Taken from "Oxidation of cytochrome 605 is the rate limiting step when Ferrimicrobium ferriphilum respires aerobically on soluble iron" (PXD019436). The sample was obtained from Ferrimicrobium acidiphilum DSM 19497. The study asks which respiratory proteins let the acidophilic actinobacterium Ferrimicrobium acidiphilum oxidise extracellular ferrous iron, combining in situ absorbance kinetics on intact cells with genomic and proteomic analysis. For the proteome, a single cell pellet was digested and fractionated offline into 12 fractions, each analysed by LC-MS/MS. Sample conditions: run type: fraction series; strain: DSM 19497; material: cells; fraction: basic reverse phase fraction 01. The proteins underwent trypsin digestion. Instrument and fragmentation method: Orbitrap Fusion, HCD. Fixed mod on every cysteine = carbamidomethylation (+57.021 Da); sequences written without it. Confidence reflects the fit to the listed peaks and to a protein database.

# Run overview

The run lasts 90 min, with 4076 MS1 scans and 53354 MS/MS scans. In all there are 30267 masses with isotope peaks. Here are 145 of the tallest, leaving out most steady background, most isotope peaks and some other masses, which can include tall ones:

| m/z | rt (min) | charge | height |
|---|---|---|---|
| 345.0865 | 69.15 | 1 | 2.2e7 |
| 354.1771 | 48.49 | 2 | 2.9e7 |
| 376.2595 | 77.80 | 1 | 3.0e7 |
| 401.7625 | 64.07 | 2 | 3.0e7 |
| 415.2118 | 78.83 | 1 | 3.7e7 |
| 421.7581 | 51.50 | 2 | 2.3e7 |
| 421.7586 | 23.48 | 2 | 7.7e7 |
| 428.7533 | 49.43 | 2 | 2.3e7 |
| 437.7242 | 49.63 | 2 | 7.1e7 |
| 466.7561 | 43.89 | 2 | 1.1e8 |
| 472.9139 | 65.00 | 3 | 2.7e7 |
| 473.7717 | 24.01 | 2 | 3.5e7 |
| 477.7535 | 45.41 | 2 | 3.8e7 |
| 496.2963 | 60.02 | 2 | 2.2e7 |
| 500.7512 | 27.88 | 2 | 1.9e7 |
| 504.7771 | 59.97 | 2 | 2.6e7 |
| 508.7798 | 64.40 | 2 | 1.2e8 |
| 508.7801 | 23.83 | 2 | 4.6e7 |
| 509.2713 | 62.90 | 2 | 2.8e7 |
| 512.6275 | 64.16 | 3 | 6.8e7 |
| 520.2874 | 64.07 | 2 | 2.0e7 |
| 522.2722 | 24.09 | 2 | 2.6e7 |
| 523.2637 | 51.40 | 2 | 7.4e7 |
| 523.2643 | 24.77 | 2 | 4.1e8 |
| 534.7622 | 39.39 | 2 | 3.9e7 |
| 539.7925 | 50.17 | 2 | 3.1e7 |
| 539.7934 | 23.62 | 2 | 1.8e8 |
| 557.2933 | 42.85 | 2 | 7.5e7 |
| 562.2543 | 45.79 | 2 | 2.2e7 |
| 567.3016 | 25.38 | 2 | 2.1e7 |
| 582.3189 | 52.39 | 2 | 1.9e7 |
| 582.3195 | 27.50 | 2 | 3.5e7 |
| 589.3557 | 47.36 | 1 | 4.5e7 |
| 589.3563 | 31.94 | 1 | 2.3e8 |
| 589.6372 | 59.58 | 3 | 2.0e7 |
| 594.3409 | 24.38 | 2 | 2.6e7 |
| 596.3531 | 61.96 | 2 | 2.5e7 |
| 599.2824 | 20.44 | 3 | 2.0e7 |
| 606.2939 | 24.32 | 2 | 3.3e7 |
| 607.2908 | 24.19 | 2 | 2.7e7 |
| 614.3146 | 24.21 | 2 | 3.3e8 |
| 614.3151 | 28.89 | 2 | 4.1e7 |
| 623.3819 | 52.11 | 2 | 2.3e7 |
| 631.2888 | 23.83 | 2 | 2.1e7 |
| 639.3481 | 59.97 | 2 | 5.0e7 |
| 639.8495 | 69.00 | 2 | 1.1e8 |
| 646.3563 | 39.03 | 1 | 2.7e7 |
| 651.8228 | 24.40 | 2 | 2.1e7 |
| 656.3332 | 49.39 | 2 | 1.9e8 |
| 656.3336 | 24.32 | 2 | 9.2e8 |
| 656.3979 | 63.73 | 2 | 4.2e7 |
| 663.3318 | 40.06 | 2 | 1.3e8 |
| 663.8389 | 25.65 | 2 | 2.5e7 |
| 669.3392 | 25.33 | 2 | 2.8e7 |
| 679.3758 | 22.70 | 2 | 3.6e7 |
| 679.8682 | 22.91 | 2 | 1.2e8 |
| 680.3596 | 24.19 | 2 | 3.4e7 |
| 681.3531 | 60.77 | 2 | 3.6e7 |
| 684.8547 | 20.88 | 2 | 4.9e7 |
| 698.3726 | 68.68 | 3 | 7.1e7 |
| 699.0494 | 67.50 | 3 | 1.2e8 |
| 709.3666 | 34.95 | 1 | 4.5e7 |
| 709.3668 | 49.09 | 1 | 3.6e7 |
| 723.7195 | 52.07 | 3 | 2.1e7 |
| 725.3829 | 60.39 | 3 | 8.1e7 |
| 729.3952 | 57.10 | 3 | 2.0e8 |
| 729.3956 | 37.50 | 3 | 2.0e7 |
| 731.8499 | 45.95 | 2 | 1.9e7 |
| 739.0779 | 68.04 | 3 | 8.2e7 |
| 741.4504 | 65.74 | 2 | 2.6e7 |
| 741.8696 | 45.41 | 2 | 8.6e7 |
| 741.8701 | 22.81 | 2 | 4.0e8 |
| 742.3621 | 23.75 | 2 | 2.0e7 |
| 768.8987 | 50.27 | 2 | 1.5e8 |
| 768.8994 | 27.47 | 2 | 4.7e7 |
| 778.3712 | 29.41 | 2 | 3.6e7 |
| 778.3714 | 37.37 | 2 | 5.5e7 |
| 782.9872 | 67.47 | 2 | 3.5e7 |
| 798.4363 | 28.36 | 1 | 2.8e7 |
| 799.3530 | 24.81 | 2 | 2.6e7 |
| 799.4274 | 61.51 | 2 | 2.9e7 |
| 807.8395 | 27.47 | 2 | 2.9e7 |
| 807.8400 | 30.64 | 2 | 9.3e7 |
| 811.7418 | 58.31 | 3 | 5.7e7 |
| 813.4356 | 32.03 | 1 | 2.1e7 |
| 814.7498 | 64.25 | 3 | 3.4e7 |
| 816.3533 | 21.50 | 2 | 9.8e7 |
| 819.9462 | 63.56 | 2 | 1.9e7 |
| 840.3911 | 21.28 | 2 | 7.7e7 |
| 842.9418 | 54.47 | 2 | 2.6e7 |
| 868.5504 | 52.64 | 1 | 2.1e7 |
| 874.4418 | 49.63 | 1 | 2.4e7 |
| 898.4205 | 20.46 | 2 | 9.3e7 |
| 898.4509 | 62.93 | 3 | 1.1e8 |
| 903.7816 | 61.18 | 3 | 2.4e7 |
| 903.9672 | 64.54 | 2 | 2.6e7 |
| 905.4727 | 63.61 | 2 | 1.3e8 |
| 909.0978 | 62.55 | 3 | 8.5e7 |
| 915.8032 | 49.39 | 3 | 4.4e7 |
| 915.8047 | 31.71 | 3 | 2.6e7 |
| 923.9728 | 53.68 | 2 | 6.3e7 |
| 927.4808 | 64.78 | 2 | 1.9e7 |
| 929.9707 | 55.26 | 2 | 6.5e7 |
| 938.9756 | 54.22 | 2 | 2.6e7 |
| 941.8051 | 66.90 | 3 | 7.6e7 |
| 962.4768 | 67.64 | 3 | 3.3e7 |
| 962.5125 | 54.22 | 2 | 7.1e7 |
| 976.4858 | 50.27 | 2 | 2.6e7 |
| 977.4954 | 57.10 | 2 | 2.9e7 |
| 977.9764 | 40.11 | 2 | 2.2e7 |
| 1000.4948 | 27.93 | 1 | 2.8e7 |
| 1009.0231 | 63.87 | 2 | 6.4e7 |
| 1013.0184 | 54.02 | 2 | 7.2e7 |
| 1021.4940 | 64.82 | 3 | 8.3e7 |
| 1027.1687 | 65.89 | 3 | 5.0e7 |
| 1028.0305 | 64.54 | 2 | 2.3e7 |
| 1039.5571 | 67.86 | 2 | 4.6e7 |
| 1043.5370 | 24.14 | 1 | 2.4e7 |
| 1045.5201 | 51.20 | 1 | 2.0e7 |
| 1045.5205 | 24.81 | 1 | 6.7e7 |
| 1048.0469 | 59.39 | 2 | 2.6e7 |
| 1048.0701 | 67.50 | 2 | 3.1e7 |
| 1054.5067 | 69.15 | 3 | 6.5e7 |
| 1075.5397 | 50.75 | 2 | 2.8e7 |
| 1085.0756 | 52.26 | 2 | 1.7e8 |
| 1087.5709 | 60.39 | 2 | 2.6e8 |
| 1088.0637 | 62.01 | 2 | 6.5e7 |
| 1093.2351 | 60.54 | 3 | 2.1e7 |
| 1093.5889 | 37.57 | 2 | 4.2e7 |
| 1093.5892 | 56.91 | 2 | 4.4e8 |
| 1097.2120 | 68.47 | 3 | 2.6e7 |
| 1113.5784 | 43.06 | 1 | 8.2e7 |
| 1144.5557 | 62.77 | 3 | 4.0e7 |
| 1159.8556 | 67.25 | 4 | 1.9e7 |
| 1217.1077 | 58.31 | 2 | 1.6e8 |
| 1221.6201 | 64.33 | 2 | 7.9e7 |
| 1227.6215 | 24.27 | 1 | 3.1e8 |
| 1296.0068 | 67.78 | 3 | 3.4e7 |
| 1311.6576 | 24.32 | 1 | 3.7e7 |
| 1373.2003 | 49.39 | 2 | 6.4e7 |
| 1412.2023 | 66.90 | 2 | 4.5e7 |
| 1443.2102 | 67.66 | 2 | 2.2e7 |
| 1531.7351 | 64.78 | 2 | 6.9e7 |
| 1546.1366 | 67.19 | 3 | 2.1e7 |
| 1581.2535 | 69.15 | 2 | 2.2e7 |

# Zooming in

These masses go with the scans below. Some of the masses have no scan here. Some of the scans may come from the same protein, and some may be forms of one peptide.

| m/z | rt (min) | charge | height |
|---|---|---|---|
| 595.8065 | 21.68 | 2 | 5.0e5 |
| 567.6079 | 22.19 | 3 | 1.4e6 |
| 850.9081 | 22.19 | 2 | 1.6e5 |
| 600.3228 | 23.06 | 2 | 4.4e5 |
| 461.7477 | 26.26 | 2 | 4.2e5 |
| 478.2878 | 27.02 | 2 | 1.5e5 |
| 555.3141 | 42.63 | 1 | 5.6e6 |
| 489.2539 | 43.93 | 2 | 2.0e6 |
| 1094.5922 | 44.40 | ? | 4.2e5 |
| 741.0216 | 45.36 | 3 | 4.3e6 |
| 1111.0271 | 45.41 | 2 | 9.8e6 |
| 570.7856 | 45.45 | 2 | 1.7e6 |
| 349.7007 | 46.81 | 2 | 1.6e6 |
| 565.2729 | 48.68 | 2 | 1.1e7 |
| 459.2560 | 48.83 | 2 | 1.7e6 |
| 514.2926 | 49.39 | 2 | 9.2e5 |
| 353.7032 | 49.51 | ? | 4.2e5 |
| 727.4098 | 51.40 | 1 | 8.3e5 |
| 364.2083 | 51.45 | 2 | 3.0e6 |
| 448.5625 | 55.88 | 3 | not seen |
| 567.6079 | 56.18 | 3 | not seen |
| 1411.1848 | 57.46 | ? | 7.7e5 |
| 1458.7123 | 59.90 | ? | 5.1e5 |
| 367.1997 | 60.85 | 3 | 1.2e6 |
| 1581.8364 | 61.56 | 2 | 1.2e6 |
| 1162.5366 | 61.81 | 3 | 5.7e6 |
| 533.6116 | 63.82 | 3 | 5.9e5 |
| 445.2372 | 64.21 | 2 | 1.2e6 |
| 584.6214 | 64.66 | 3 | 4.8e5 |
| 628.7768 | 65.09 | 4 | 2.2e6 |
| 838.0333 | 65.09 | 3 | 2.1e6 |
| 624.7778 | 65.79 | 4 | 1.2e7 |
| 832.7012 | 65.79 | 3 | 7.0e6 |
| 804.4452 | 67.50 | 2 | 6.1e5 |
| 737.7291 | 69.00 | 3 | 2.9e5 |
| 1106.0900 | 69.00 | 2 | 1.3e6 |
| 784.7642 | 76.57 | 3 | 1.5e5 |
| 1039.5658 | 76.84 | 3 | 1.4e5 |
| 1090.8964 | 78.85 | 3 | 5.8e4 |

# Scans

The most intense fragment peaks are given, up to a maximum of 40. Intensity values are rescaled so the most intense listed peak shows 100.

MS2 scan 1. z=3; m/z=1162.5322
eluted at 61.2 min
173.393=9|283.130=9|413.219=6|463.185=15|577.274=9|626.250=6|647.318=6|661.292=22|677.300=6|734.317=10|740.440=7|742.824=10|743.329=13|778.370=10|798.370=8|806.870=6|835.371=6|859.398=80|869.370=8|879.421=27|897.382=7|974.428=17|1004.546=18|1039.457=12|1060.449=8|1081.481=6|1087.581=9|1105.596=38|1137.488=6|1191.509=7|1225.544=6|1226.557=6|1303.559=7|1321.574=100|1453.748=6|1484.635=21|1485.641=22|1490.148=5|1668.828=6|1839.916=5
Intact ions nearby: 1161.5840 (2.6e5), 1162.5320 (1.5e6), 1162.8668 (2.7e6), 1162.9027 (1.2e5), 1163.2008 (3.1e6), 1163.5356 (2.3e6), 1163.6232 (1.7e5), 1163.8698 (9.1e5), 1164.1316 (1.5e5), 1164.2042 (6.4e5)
Suggested sequence: LLPPFATTYTPSYSGAGGGYYPSYDPN(deam)GHAVTY, 85%; alternatively something unlisted, 15%
From: cytochrome-c oxidase (ctaC2, A0A0D8FR91)
Fragment annotation: 283.13 (y2); 647.32 (y6); 859.40 (y8); 974.43 (y9); 1137.49 (y10); 1321.57 (y12); 661.29 (y12++); 1484.64 (y13); 742.82 (y13++); 740.44 (b7); 1004.55 (b9); 1105.60 (b10); 1303.56 (y12-H2O); 734.32 (y13-NH3++); 1087.58 (b10-H2O); 413.22 (int. PPFA); 463.19 (int. PSYD); 577.27 (int. PN(deam)GHAV); 743.33 (y13++ M+1); 1485.64 (y13 M+1)

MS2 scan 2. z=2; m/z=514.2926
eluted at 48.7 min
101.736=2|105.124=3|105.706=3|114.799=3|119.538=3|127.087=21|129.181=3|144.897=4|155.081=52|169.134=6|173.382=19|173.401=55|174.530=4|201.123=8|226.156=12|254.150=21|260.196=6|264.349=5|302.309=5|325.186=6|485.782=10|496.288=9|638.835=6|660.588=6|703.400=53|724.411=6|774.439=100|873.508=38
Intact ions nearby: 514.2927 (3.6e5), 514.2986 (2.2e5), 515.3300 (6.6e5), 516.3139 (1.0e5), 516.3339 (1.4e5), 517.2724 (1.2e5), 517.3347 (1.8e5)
Suggested sequence: GPVASQEVIK, 99%
From: Potassium-transporting ATPase potassium-binding subunit (kdpA2, A0A0D8FVZ9)
Fragment annotation: 260.20 (y2); 703.40 (y6); 774.44 (y7); 873.51 (y8); 485.78 (y9++); 155.08 (b2); 254.15 (b3); 325.19 (b4); 127.09 (a2); 226.16 (a3)

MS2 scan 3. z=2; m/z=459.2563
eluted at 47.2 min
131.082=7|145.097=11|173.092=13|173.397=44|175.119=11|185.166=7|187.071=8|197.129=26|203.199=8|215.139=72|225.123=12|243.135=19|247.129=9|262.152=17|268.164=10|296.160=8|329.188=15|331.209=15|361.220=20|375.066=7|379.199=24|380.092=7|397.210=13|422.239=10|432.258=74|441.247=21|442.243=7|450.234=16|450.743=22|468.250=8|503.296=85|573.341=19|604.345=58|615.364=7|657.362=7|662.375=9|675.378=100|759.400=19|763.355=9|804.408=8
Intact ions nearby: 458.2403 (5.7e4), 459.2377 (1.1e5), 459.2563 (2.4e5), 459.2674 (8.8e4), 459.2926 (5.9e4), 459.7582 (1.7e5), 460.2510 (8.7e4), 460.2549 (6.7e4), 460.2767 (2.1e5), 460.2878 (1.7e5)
Suggested sequence: ELATAAVSR, 99%
From: Small ribosomal subunit protein uS3 (rpsC, A0A0D8FWT4)
Fragment annotation: 175.12 (y1); 262.15 (y2); 361.22 (y3); 432.26 (y4); 503.30 (y5); 604.35 (y6); 675.38 (y7); 243.14 (b2); 329.19 (y7-H2O++); 225.12 (b2-H2O); 296.16 (b3-H2O); 397.21 (b4-H2O); 468.25 (b5-H2O); 215.14 (a2); 450.74 (parent-NH3++); 145.10 (int. AT-CO); 173.09 (int. AT)

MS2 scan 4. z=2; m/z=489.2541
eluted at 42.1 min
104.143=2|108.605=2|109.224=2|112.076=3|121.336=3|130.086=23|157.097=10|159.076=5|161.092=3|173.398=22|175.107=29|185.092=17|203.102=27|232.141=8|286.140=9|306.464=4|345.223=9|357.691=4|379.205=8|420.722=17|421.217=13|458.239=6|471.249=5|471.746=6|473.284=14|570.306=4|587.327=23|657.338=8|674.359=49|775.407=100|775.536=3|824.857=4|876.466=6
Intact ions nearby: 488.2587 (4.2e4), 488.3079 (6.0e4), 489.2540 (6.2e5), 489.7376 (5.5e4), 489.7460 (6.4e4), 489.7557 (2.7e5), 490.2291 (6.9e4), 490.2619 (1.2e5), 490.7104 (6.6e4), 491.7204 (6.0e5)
Suggested sequence: TTTSNQLGR, 99%
From: cytochrome-c oxidase (ctaC2, A0A0D8FR91)
Fragment annotation: 232.14 (y2); 345.22 (y3); 473.28 (y4); 587.33 (y5); 674.36 (y6); 775.41 (y7); 203.10 (b2); 570.31 (y5-NH3); 657.34 (y6-NH3); 379.21 (y7-H2O++); 185.09 (b2-H2O); 286.14 (b3-H2O); 175.11 (a2)

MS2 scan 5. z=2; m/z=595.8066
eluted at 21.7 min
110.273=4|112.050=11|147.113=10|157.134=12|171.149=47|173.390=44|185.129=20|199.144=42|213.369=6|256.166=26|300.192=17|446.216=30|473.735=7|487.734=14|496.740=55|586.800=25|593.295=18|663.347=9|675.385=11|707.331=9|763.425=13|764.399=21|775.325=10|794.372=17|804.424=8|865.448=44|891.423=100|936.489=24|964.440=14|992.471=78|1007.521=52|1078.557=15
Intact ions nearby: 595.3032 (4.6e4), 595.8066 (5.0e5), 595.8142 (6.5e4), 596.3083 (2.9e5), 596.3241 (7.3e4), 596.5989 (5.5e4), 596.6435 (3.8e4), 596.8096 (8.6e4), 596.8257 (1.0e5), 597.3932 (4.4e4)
Suggested sequence: VVTPSNPYDAK, 99%
From: Pyruvate dehydrogenase E1 component subunit beta (pdhB, A0A0D8FUC0)
Fragment annotation: 147.11 (y1); 593.30 (y5); 794.37 (y7); 891.42 (y8); 446.22 (y8++); 992.47 (y9); 496.74 (y9++); 199.14 (b2); 300.19 (b3); 487.73 (y9-H2O++); 171.15 (a2); 586.80 (parent-H2O++)
Likely co-fragmented peptide: LAAATTNSAMIK [z=2] - 185.13 (b2); 256.17 (b3); 663.35 (y6); 764.40 (y7); 865.45 (y8); 936.49 (y9); 1007.52 (y10); 1078.56 (y11)

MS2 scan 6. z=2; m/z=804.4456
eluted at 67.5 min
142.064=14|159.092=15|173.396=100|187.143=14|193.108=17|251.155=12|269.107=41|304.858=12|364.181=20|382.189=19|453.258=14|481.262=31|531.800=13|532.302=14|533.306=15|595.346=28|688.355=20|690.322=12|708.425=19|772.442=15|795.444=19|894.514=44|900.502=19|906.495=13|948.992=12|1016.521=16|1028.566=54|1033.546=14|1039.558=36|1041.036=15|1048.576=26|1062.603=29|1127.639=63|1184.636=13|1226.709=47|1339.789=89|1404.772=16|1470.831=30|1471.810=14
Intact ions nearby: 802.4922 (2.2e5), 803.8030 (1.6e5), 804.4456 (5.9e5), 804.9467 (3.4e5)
Suggested sequence: HMLVVQVIAQQWR, 99%
From: cytochrome-c oxidase (ctaC2, A0A0D8FR91)
Fragment annotation: 688.36 (y5); 900.50 (y7); 1028.57 (y8); 1127.64 (y9); 1226.71 (y10); 1339.79 (y11); 1470.83 (y12); 269.11 (b2); 382.19 (b3); 481.26 (b4); 364.18 (b3-H2O); 795.44 (parent-H2O++); 159.09 (Imm-W)

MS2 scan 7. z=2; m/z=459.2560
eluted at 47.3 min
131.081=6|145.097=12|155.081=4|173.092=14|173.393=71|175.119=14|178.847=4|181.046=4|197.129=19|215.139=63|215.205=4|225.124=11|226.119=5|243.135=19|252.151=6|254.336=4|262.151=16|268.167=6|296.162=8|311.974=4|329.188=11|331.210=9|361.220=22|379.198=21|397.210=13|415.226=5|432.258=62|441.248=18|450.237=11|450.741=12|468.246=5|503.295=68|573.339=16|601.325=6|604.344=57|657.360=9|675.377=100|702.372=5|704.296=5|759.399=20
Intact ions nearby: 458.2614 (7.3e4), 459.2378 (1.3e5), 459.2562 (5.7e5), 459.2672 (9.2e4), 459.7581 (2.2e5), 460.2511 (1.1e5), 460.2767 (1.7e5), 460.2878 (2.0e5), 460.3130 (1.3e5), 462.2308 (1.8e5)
The same precursor as scan 3 and at about the same time. Recurring here: that scan's b2, y1, y2, y3, y4, y5, y6 and y7.
Suggested sequence: ELATAAVSR, 99%
From: Small ribosomal subunit protein uS3 (rpsC, A0A0D8FWT4)
Fragment annotation: 175.12 (y1); 262.15 (y2); 361.22 (y3); 432.26 (y4); 503.30 (y5); 252.15 (y5++); 604.34 (y6); 675.38 (y7); 243.14 (b2); 329.19 (y7-H2O++); 225.12 (b2-H2O); 296.16 (b3-H2O); 397.21 (b4-H2O); 468.25 (b5-H2O); 215.14 (a2); 450.74 (parent-NH3++); 145.10 (int. AT-CO); 155.08 (int. AT-H2O); 173.09 (int. AT)

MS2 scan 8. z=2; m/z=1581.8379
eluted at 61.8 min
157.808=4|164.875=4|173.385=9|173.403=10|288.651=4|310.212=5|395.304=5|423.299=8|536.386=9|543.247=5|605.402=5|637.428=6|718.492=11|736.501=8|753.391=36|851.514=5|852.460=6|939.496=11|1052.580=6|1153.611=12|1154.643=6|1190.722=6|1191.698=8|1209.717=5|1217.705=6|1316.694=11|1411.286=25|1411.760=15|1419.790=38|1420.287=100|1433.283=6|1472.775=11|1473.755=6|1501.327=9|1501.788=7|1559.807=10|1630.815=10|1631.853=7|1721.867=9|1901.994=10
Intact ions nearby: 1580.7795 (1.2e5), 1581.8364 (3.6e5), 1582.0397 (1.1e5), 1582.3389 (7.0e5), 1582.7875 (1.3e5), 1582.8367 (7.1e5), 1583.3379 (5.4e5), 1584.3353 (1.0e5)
Suggested sequence: unknown

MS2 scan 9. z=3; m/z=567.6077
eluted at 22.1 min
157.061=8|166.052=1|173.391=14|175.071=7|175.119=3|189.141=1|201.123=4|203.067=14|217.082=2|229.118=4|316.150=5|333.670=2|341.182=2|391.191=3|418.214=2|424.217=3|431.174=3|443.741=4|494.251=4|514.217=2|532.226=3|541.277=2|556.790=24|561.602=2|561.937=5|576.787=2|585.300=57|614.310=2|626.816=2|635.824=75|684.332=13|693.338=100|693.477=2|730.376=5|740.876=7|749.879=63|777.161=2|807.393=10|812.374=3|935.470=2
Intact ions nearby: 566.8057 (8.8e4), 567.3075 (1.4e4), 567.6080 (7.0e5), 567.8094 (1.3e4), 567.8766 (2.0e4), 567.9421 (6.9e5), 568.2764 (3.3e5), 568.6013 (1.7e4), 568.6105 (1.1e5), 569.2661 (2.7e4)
Suggested sequence: SDLDTGPERPLESER, 99%
From: Acrylyl-CoA reductase AcuI (acuI, A0A0D8FSF4)
Fragment annotation: 175.12 (y1); 391.19 (y3); 730.38 (y6); 443.74 (y7++); 556.79 (y9++); 585.30 (y10++); 635.82 (y11++); 693.34 (y12++); 749.88 (y13++); 807.39 (y14++); 203.07 (b2); 316.15 (b3); 431.17 (b4); 532.23 (b5); 576.79 (y10-NH3++); 626.82 (y11-H2O++); 684.33 (y12-H2O++); 740.88 (y13-H2O++); 514.22 (b5-H2O); 175.07 (a2); 561.60 (parent-H2O+++); 561.94 (parent-NH3+++); 201.12 (int. DL-CO); 217.08 (int. DT); 229.12 (int. DL)

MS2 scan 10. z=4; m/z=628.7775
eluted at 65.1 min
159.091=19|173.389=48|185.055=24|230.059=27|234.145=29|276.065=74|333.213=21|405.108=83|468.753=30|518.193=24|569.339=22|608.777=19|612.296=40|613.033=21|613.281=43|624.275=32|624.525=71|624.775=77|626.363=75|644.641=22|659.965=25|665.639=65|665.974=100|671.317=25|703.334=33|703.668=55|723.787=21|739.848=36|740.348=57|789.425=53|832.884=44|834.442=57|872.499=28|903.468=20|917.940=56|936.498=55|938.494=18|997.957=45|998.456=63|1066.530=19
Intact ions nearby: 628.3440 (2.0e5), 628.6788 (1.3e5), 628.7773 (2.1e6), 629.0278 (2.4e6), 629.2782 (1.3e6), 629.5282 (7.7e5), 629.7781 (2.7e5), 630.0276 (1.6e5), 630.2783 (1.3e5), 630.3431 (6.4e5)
Suggested sequence: CDELCGIWHGAM(ox)YNYGHVVSK, 99%
From: cytochrome-c oxidase (ctaC2, A0A0D8FR91)
Fragment annotation: 234.15 (y2); 333.21 (y3); 569.34 (y5); 626.36 (y6); 789.43 (y7); 903.47 (y8); 1066.53 (y9); 671.32 (y12++); 739.85 (y13++); 832.88 (y14++); 917.94 (y16++); 612.30 (y16+++); 997.96 (y17++); 665.64 (y17+++); 703.33 (y18+++); 276.07 (b2); 405.11 (b3); 518.19 (b4); 723.79 (b12++); 624.28 (parent-H2O++++); 624.53 (parent-NH3++++); 159.09 (Imm-W); 624.78 (parent-NH3++++ M+1); 665.97 (y17+++ M+1); 703.67 (y18+++ M+1); 740.35 (y13++ M+1); 998.46 (y17++ M+1)

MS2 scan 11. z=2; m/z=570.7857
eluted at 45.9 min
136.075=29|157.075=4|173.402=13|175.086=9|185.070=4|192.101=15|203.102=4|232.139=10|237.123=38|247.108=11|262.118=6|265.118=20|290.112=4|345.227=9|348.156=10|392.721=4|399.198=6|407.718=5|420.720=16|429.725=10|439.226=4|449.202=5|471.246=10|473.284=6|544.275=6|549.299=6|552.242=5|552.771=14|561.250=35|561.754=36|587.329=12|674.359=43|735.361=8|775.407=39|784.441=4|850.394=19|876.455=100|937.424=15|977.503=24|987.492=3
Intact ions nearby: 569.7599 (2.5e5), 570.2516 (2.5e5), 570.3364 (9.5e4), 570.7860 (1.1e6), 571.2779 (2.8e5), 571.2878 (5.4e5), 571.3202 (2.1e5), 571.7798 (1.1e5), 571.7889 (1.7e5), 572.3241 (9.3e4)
Against scan 4, this peptide measures about 163.06 Da heavier. Recurring here: that scan's y2, y3, y4, y5, y6 and y7.
Suggested sequence: YTTTSNQLGR, 99%
From: cytochrome-c oxidase (ctaC2, A0A0D8FR91)
Fragment annotation: 232.14 (y2); 345.23 (y3); 473.28 (y4); 587.33 (y5); 674.36 (y6); 775.41 (y7); 876.46 (y8); 977.50 (y9); 265.12 (b2); 429.73 (y8-H2O++); 247.11 (b2-H2O); 348.16 (b3-H2O); 449.20 (b4-H2O); 237.12 (a2); 203.10 (int. TT); 136.08 (Imm-Y)

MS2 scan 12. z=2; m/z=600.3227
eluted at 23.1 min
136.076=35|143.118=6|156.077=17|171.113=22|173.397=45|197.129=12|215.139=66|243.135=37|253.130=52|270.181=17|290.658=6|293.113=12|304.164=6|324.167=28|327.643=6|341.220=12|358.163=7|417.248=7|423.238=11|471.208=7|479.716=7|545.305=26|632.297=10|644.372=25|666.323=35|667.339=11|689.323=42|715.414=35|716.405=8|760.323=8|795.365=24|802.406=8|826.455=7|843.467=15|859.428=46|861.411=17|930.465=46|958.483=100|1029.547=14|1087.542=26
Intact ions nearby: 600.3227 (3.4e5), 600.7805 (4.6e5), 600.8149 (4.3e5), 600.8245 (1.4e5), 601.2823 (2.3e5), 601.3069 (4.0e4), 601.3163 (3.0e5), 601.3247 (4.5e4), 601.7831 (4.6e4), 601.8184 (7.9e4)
Suggested sequence: VAVAGLGEQEAR, 99%
From: Dihydrolipoyl dehydrogenase (pdhD1, A0A0D8FUU0)
Fragment annotation: 632.30 (y5); 689.32 (y6); 802.41 (y7); 859.43 (y8); 930.47 (y9); 171.11 (b2); 270.18 (b3); 341.22 (b4); 143.12 (a2)

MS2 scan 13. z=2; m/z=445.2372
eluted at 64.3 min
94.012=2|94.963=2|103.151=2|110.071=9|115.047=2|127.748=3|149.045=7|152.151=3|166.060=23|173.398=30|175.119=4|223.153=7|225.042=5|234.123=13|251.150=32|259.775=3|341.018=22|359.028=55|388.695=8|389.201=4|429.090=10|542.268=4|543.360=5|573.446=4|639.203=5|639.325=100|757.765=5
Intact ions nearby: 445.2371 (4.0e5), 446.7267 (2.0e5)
Suggested sequence: IHPYGFR, 95%
From: Small ribosomal subunit protein uS3 (rpsC, A0A0D8FWT4)
Fragment annotation: 175.12 (y1); 542.27 (y4); 639.33 (y5); 388.70 (y6++); 251.15 (b2); 223.15 (a2); 110.07 (Imm-H)

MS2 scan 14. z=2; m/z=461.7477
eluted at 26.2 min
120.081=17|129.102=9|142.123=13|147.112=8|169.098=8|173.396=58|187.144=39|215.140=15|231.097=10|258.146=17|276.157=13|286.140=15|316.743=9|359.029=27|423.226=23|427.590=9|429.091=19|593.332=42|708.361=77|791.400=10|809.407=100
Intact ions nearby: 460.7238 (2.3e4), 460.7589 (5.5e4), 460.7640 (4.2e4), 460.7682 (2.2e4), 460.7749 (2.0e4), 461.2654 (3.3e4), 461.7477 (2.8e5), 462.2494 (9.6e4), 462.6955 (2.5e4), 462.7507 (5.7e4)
Suggested sequence: ITDGLFEK, 99%
From: Pyruvate dehydrogenase E1 component subunit beta (pdhB, A0A0D8FUC0)
Fragment annotation: 147.11 (y1); 276.16 (y2); 423.23 (y3); 593.33 (y5); 708.36 (y6); 809.41 (y7); 215.14 (b2); 129.10 (y1-H2O); 258.15 (y2-H2O); 791.40 (y7-H2O); 187.14 (a2); 286.14 (int. DGL); 120.08 (Imm-F)

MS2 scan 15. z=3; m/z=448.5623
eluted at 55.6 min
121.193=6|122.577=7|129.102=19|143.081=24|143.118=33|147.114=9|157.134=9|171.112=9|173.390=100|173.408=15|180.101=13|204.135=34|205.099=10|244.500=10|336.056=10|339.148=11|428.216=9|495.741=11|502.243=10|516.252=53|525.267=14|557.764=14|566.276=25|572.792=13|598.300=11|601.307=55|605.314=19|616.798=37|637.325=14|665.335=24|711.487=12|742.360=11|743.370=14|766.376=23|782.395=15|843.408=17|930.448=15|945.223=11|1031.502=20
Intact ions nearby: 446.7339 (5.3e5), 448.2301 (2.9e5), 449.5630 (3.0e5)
Suggested sequence: AAGITSTHGNMVGK, 99%
From: Potassium-transporting ATPase potassium-binding subunit (kdpA2, A0A0D8FVZ9)
Fragment annotation: 147.11 (y1); 204.14 (y2); 605.31 (y6); 742.36 (y7); 843.41 (y8); 930.45 (y9); 1031.50 (y10); 516.25 (y10++); 572.79 (y11++); 601.31 (y12++); 143.08 (b2); 129.10 (y1-H2O)

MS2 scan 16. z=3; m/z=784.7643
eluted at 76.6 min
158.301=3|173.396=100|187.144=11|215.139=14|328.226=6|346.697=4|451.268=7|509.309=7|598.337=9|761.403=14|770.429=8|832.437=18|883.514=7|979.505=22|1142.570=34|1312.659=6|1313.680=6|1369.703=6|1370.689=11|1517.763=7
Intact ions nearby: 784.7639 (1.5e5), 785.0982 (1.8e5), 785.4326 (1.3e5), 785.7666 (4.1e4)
Suggested sequence: TLIPVVAAAFGGIYFAYFYLR, 99%
From: Cytochrome aa3 subunit 3 (FEAC_24980, A0A0D8FRA8)
Fragment annotation: 451.27 (y3); 598.34 (y4); 761.40 (y5); 832.44 (y6); 979.51 (y7); 1142.57 (y8); 1312.66 (y10); 1369.70 (y11); 215.14 (b2); 328.23 (b3); 187.14 (a2); 509.31 (int. PVVAAA)

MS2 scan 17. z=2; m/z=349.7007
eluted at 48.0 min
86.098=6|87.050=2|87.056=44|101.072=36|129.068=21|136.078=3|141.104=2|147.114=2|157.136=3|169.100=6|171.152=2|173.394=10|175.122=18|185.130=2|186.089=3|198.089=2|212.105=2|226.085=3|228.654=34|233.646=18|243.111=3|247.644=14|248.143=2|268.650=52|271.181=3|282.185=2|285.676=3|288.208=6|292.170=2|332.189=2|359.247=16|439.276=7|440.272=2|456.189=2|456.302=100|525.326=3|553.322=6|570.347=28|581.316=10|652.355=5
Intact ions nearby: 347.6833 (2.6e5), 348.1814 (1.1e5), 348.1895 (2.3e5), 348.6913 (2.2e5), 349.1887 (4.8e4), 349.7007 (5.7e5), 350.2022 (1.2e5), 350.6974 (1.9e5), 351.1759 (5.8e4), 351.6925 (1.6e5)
Suggested sequence: GANPAIR, 99%
From: Potassium-transporting ATPase potassium-binding subunit (kdpA2, A0A0D8FVZ9)
Fragment annotation: 175.12 (y1); 288.21 (y2); 359.25 (y3); 456.30 (y4); 228.65 (y4++); 570.35 (y5); 285.68 (y5++); 129.07 (b2); 243.11 (b3); 271.18 (y2-NH3); 439.28 (y4-NH3); 553.32 (y5-NH3); 226.09 (b3-NH3); 101.07 (a2); 141.10 (int. PA-CO); 157.14 (int. AI-CO); 169.10 (int. PA); 185.13 (int. AI); 186.09 (int. AN); 212.11 (int. NP); 282.19 (int. PAI); 86.10 (Imm-L/I); 87.06 (Imm-N)

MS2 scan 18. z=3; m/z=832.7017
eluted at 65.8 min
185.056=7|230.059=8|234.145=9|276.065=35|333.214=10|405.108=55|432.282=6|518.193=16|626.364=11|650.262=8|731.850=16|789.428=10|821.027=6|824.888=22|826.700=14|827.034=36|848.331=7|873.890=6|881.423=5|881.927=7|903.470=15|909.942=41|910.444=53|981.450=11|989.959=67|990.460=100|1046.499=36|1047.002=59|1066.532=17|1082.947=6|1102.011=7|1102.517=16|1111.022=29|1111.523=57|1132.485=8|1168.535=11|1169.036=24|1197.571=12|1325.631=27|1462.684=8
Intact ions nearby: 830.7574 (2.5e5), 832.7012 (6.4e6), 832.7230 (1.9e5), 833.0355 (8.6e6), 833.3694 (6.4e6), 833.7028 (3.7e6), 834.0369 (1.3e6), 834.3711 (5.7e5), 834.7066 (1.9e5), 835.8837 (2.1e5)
Relative to scan 10, the neutral mass is about 16.00 Da lighter. Shared peaks include scan 10's b3, b4, y2, y3, y6, y7, y8 and y9. Shifted by that mass, divided by the ion's charge: that scan's y13++ to 731.85, y14++ to 824.89, y16++ to 909.94, y17++ to 989.96.
Suggested sequence: CDELCGIWHGAMYNYGHVVSK, 99%
From: cytochrome-c oxidase (ctaC2, A0A0D8FR91)
Fragment annotation: 234.15 (y2); 333.21 (y3); 432.28 (y4); 626.36 (y6); 789.43 (y7); 903.47 (y8); 1066.53 (y9); 1197.57 (y10); 1325.63 (y12); 1462.68 (y13); 731.85 (y13++); 824.89 (y14++); 881.42 (y15++); 909.94 (y16++); 989.96 (y17++); 1046.50 (y18++); 1111.02 (y19++); 1168.54 (y20++); 276.07 (b2); 405.11 (b3); 518.19 (b4); 848.33 (b7); 650.26 (b11++); 981.45 (y17-NH3++); 1102.01 (y19-H2O++); 1102.52 (y19-NH3++); 826.70 (parent-H2O+++); 827.03 (parent-NH3+++); 881.93 (y15++ M+1); 910.44 (y16++ M+1); 990.46 (y17++ M+1); 1047.00 (y18++ M+1); 1111.52 (y19++ M+1); 1169.04 (y20++ M+1)

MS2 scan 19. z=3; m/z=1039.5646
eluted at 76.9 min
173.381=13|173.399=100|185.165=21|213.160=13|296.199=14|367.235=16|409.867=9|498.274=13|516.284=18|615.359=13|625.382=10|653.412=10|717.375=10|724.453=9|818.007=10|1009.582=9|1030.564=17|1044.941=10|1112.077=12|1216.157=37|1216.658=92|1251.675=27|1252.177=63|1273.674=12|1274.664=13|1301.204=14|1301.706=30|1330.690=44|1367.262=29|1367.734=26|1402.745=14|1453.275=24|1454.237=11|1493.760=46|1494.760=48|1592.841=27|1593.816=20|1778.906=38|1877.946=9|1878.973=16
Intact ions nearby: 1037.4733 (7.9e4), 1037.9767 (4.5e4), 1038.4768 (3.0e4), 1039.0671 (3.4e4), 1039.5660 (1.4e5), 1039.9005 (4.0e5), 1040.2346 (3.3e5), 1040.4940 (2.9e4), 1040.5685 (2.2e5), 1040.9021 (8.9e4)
Suggested sequence: VLTAMVAPVLLMVWVYGGWSLINFHATK, 90%
From: cytochrome-c oxidase (ctaC2, A0A0D8FR91)
Fragment annotation: 717.38 (y6); 1030.56 (y9); 1216.66 (y10); 1273.67 (y11); 1330.69 (y12); 1493.76 (y13); 1592.84 (y14); 1778.91 (y15); 1877.95 (y16); 1216.16 (y21++); 1251.68 (y22++); 1301.20 (y23++); 213.16 (b2); 516.28 (b5); 615.36 (b6); 296.20 (b3-H2O); 367.24 (b4-H2O); 498.27 (b5-H2O); 185.17 (a2); 653.41 (int. PVLLMV); 1252.18 (y22++ M+1); 1301.71 (y23++ M+1); 1494.76 (y13 M+1)

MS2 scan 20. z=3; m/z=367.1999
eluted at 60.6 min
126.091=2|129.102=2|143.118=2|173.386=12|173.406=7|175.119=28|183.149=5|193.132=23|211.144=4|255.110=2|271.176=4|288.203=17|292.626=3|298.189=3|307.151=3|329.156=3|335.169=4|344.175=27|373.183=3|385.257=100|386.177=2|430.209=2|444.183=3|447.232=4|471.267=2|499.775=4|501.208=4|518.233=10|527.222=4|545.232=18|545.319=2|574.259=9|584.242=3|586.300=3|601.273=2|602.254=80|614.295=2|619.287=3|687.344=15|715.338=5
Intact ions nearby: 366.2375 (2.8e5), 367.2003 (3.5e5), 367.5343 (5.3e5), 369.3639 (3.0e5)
Suggested sequence: TDRGDGIPLR, 99%
From: cytochrome-c oxidase (ctaC2, A0A0D8FR91)
Fragment annotation: 175.12 (y1); 288.20 (y2); 385.26 (y3); 193.13 (y3++); 499.78 (y9++); 373.18 (b3); 430.21 (b4); 545.23 (b5); 602.25 (b6); 715.34 (b7); 271.18 (y2-NH3); 527.22 (b5-H2O); 584.24 (b6-H2O); 292.63 (b6-H2O++); 574.26 (a6); 687.34 (a7); 183.15 (int. IP-CO); 211.14 (int. IP); 329.16 (int. DRG); 386.18 (int. RGDG); 444.18 (int. DRGD)

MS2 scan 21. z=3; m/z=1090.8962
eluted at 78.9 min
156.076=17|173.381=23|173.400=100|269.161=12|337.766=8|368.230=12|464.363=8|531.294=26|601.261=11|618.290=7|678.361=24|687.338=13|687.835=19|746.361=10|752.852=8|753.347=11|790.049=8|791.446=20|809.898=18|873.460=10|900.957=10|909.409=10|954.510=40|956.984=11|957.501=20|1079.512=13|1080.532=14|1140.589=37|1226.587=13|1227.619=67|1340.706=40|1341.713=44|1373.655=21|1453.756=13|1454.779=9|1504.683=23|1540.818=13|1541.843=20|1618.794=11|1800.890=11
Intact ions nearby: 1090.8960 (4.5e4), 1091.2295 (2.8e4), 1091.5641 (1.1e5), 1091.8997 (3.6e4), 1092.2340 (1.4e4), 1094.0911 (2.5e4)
Suggested sequence: ANLDGFGAYGIFFMLLSILSWYLFYVLH, 99%
From: Cytochrome aa3 subunit 3 (FEAC_24980, A0A0D8FRA8)
Fragment annotation: 156.08 (y1); 269.16 (y2); 368.23 (y3); 531.29 (y4); 678.36 (y5); 791.45 (y6); 954.51 (y7); 1140.59 (y8); 1227.62 (y9); 1340.71 (y10); 1540.82 (y12); 618.29 (b6); 909.41 (b9); 1079.51 (b11); 1226.59 (b12); 1373.66 (b13); 1504.68 (b14); 601.26 (b6-NH3); 1341.71 (y10 M+1)

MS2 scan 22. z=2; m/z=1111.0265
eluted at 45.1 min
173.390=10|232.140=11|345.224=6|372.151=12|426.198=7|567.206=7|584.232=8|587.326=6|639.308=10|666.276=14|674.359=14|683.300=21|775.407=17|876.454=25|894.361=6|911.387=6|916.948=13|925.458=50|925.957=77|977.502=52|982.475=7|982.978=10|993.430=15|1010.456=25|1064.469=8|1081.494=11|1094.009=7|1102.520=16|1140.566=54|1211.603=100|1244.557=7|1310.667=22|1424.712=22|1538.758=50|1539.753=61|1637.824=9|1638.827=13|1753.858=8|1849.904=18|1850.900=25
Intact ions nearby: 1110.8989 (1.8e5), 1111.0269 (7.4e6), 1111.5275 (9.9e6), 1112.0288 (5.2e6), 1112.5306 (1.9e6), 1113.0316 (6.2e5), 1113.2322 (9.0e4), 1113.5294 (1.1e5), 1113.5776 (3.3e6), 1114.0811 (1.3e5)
Against scan 11, this peptide measures about 1080.48 Da heavier. The peaks in common include scan 11's y2, y3, y5, y6, y7, y8 and y9.
Suggested sequence: ADANPDVNNVAYTTTSNQLGR, 99%
From: cytochrome-c oxidase (ctaC2, A0A0D8FR91)
Fragment annotation: 232.14 (y2); 345.22 (y3); 587.33 (y5); 674.36 (y6); 775.41 (y7); 876.45 (y8); 977.50 (y9); 1140.57 (y10); 1211.60 (y11); 1310.67 (y12); 1424.71 (y13); 1538.76 (y14); 1637.82 (y15); 1849.90 (y17); 925.46 (y17++); 982.48 (y18++); 372.15 (b4); 584.23 (b6); 683.30 (b7); 911.39 (b9); 1010.46 (b10); 1081.49 (b11); 1244.56 (b12); 916.95 (y17-NH3++); 567.21 (b6-NH3); 666.28 (b7-NH3); 894.36 (b9-NH3); 993.43 (b10-NH3); 1064.47 (b11-NH3); 1102.52 (parent-NH3++); 426.20 (int. NPDV); 639.31 (int. PDVNNV); 925.96 (y17++ M+1); 982.98 (y18++ M+1); 1539.75 (y14 M+1); 1638.83 (y15 M+1); 1850.90 (y17 M+1)

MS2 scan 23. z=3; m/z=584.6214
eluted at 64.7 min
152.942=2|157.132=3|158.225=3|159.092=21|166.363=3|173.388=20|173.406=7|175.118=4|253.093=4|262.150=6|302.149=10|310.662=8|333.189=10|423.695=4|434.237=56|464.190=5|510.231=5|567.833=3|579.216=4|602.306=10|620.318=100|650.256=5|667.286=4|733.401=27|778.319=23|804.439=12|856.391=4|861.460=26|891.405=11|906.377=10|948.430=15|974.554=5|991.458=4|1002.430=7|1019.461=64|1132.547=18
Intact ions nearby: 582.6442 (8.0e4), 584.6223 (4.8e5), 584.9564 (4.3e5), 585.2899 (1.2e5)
Suggested sequence: YYHDAQLGALWTASR, 99%
From: Cytochrome aa3 subunit 3 (FEAC_24980, A0A0D8FRA8)
Fragment annotation: 175.12 (y1); 262.15 (y2); 333.19 (y3); 434.24 (y4); 620.32 (y5); 310.66 (y5++); 733.40 (y6); 804.44 (y7); 861.46 (y8); 974.55 (y9); 464.19 (b3); 579.22 (b4); 650.26 (b5); 778.32 (b6); 891.41 (b7); 948.43 (b8); 1019.46 (b9); 510.23 (b9++); 1132.55 (b10); 602.31 (y5-H2O); 302.15 (y5-NH3++); 1002.43 (b9-NH3); 253.09 (int. HD); 159.09 (Imm-W)

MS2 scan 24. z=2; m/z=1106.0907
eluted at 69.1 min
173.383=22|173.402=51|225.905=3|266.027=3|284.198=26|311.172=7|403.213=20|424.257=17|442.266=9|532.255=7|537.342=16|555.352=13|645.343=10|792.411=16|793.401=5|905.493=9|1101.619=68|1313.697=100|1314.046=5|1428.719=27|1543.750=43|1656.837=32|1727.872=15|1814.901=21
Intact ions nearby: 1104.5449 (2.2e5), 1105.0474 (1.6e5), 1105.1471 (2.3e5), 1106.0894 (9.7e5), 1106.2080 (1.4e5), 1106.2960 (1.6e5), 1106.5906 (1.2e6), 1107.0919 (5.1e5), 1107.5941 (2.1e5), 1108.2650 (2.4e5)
Suggested sequence: GLLLSAIDDPDPVLFLEPMR, 99%
From: Pyruvate dehydrogenase E1 component subunit beta (pdhB, A0A0D8FUC0)
Fragment annotation: 403.21 (y3); 532.26 (y4); 645.34 (y5); 792.41 (y6); 905.49 (y7); 1101.62 (y9); 1313.70 (y11); 1428.72 (y12); 1543.75 (y13); 1656.84 (y14); 1727.87 (y15); 1814.90 (y16); 284.20 (b3); 555.35 (b6); 537.34 (b6-H2O)

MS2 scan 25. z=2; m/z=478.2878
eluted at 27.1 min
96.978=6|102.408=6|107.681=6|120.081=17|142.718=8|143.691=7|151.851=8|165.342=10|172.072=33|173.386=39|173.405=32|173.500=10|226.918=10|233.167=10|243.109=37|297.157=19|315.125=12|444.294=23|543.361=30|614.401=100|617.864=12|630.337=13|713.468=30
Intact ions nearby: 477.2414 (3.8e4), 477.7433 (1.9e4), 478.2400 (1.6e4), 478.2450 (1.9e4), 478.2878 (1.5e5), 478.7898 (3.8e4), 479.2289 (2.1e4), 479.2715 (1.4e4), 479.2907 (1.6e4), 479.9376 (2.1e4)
Suggested sequence: GNAVAVLVGR, 99%
From: Dihydrolipoyl dehydrogenase (pdhD1, A0A0D8FUU0)
Fragment annotation: 444.29 (y4); 543.36 (y5); 614.40 (y6); 713.47 (y7); 172.07 (b2); 243.11 (b3)

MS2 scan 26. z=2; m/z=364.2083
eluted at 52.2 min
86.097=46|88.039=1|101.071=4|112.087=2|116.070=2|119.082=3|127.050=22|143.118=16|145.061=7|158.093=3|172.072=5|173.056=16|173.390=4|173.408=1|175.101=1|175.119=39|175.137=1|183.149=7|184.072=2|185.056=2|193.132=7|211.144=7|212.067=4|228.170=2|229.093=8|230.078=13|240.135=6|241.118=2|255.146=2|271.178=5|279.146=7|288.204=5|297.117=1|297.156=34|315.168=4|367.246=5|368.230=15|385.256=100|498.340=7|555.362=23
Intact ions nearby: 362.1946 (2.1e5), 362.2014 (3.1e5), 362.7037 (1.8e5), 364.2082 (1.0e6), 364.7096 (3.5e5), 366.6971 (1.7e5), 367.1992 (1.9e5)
Against scan 20, the neutral mass is about 372.18 Da lighter. Recurring here: scan 20's y1, y2 and y3. Moved by the same mass: scan 20's b5 to 173.06 (b2 here), b6 to 230.08 (b3 here).
Suggested sequence: GDGIPLR, 99%
From: cytochrome-c oxidase (ctaC2, A0A0D8FR91)
Fragment annotation: 175.12 (y1); 288.20 (y2); 385.26 (y3); 498.34 (y4); 555.36 (y5); 173.06 (b2); 230.08 (b3); 158.09 (y1-NH3); 271.18 (y2-NH3); 367.25 (y3-H2O); 368.23 (y3-NH3); 212.07 (b3-H2O); 145.06 (a2); 183.15 (int. IP-CO); 211.14 (int. IP); 86.10 (Imm-L/I); 88.04 (Imm-D); 112.09 (Imm-R-NH3)

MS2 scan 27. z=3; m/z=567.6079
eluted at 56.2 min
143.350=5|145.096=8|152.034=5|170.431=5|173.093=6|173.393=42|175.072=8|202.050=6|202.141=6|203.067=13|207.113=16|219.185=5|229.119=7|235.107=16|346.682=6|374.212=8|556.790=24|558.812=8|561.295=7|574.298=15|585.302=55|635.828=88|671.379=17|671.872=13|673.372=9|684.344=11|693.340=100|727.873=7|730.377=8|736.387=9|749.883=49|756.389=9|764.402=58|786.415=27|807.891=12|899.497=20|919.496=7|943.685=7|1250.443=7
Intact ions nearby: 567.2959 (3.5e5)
Same precursor as scan 9, but 34 min later. Recurring here: that scan's b2, y6, y9++, y10++, y11++, y12++ and y13++.
Suggested sequence: SDLDTGPERPLESER, 90%
From: Acrylyl-CoA reductase AcuI (acuI, A0A0D8FSF4)
Fragment annotation: 730.38 (y6); 556.79 (y9++); 585.30 (y10++); 635.83 (y11++); 693.34 (y12++); 749.88 (y13++); 203.07 (b2); 175.07 (a2); 229.12 (int. DL)

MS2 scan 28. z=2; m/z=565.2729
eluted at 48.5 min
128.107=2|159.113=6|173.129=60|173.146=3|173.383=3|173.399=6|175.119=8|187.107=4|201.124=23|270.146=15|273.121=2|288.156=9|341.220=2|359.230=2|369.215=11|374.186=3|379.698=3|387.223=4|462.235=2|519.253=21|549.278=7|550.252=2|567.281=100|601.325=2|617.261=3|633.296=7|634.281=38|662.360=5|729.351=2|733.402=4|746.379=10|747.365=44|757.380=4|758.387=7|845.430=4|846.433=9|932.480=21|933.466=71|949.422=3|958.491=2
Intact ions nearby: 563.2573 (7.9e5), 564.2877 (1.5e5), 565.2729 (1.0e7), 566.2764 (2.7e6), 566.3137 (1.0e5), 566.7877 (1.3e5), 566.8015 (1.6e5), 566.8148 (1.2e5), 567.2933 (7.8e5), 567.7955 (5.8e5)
Suggested sequence: no confident match

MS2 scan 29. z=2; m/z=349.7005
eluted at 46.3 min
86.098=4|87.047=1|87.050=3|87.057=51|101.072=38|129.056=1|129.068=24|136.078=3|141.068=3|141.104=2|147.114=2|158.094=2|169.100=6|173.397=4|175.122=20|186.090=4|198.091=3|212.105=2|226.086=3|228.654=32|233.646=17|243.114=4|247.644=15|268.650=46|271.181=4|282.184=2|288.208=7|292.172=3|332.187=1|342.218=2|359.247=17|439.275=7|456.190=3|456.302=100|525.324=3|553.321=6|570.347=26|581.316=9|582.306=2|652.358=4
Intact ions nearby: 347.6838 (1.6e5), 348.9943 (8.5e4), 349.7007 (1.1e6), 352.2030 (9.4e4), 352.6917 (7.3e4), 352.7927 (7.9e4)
The same precursor as scan 17, but 2 min earlier. Shared peaks include that scan's b2, b3, y1, y2, y3, y4, y4++ and y5.
Suggested sequence: GANPAIR, 99%
From: Potassium-transporting ATPase potassium-binding subunit (kdpA2, A0A0D8FVZ9)
Fragment annotation: 175.12 (y1); 288.21 (y2); 359.25 (y3); 456.30 (y4); 228.65 (y4++); 570.35 (y5); 129.07 (b2); 243.11 (b3); 158.09 (y1-NH3); 271.18 (y2-NH3); 342.22 (y3-NH3); 439.28 (y4-NH3); 553.32 (y5-NH3); 226.09 (b3-NH3); 101.07 (a2); 141.10 (int. PA-CO); 169.10 (int. PA); 186.09 (int. AN); 212.11 (int. NP); 282.18 (int. PAI); 86.10 (Imm-L/I); 87.06 (Imm-N)

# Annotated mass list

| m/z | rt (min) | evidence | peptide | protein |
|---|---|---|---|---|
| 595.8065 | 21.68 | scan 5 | VVTPSNPYDAK | pdhB |
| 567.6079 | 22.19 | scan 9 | SDLDTGPERPLESER | acuI |
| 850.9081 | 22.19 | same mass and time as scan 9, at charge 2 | SDLDTGPERPLESER | acuI |
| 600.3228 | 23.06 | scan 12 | VAVAGLGEQEAR | pdhD1 |
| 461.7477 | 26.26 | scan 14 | ITDGLFEK | pdhB |
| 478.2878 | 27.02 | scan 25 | GNAVAVLVGR | pdhD1 |
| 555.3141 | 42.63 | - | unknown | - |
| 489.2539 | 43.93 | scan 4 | TTTSNQLGR | ctaC2 |
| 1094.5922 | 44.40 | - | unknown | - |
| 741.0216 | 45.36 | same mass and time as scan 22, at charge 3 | ADANPDVNNVAYTTTSNQLGR | ctaC2 |
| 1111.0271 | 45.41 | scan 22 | ADANPDVNNVAYTTTSNQLGR | ctaC2 |
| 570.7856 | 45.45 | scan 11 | YTTTSNQLGR | ctaC2 |
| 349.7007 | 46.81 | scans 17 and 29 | GANPAIR | kdpA2 |
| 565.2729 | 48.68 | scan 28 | unknown | - |
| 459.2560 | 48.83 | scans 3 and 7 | ELATAAVSR | rpsC |
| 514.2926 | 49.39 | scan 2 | GPVASQEVIK | kdpA2 |
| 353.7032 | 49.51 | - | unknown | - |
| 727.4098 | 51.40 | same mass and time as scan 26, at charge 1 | GDGIPLR | ctaC2 |
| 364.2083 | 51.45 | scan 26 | GDGIPLR | ctaC2 |
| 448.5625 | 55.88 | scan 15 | AAGITSTHGNMVGK | kdpA2 |
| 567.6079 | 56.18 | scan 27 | SDLDTGPERPLESER | acuI |
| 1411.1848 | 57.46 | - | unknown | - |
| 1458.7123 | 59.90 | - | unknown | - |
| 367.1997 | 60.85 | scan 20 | TDRGDGIPLR | ctaC2 |
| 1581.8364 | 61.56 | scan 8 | unknown | - |
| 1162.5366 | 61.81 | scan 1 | LLPPFATTYTPSYSGAGGGYYPSYDPN(deam)GHAVTY | ctaC2 |
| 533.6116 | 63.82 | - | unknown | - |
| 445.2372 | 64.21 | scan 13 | IHPYGFR | rpsC |
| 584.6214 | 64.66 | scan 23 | YYHDAQLGALWTASR | Cytochrome aa3 subunit 3 (A0A0D8FRA8) |
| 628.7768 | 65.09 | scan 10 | CDELCGIWHGAM(ox)YNYGHVVSK | ctaC2 |
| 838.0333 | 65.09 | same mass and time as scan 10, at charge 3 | CDELCGIWHGAM(ox)YNYGHVVSK | ctaC2 |
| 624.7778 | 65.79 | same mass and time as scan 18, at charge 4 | CDELCGIWHGAMYNYGHVVSK | ctaC2 |
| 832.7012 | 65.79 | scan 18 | CDELCGIWHGAMYNYGHVVSK | ctaC2 |
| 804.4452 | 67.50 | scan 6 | HMLVVQVIAQQWR | ctaC2 |
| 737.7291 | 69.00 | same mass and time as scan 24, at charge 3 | GLLLSAIDDPDPVLFLEPMR | pdhB |
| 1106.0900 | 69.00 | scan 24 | GLLLSAIDDPDPVLFLEPMR | pdhB |
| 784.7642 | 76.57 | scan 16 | TLIPVVAAAFGGIYFAYFYLR | Cytochrome aa3 subunit 3 (A0A0D8FRA8) |
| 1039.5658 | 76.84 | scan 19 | VLTAMVAPVLLMVWVYGGWSLINFHATK | ctaC2 |
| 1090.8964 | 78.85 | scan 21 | ANLDGFGAYGIFFMLLSILSWYLFYVLH | Cytochrome aa3 subunit 3 (A0A0D8FRA8) |

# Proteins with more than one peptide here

- Scans 1, 4, 6, 10, 11, 18, 19, 20, 22 and 26: 9 peptides of cytochrome-c oxidase (ctaC2, A0A0D8FR91). These scans cover residues 63-100, 150-162, 208-228, 233-253 and 273-305 of its 305 residues.
- Scans 2, 15, 17 and 29: 3 peptides of Potassium-transporting ATPase potassium-binding subunit (kdpA2, A0A0D8FVZ9). These scans cover residues 216-225 and 303-323 of its 562 residues.
- Scans 3, 7 and 13: 2 peptides of Small ribosomal subunit protein uS3 (rpsC, A0A0D8FWT4). These scans cover residues 5-11 and 45-53 of its 294 residues.
- Scans 5, 14 and 24: 3 peptides of Pyruvate dehydrogenase E1 component subunit beta (pdhB, A0A0D8FUC0). These scans cover residues 40-47 and 145-175 of its 326 residues.
- Scans 12 and 25: 2 peptides of Dihydrolipoyl dehydrogenase (pdhD1, A0A0D8FUU0). These scans cover residues 266-275 and 360-371 of its 478 residues.
- Scans 16, 21 and 23: 3 peptides of Cytochrome aa3 subunit 3 (FEAC_24980, A0A0D8FRA8). These scans cover residues 19-54 and 192-219 of its 219 residues.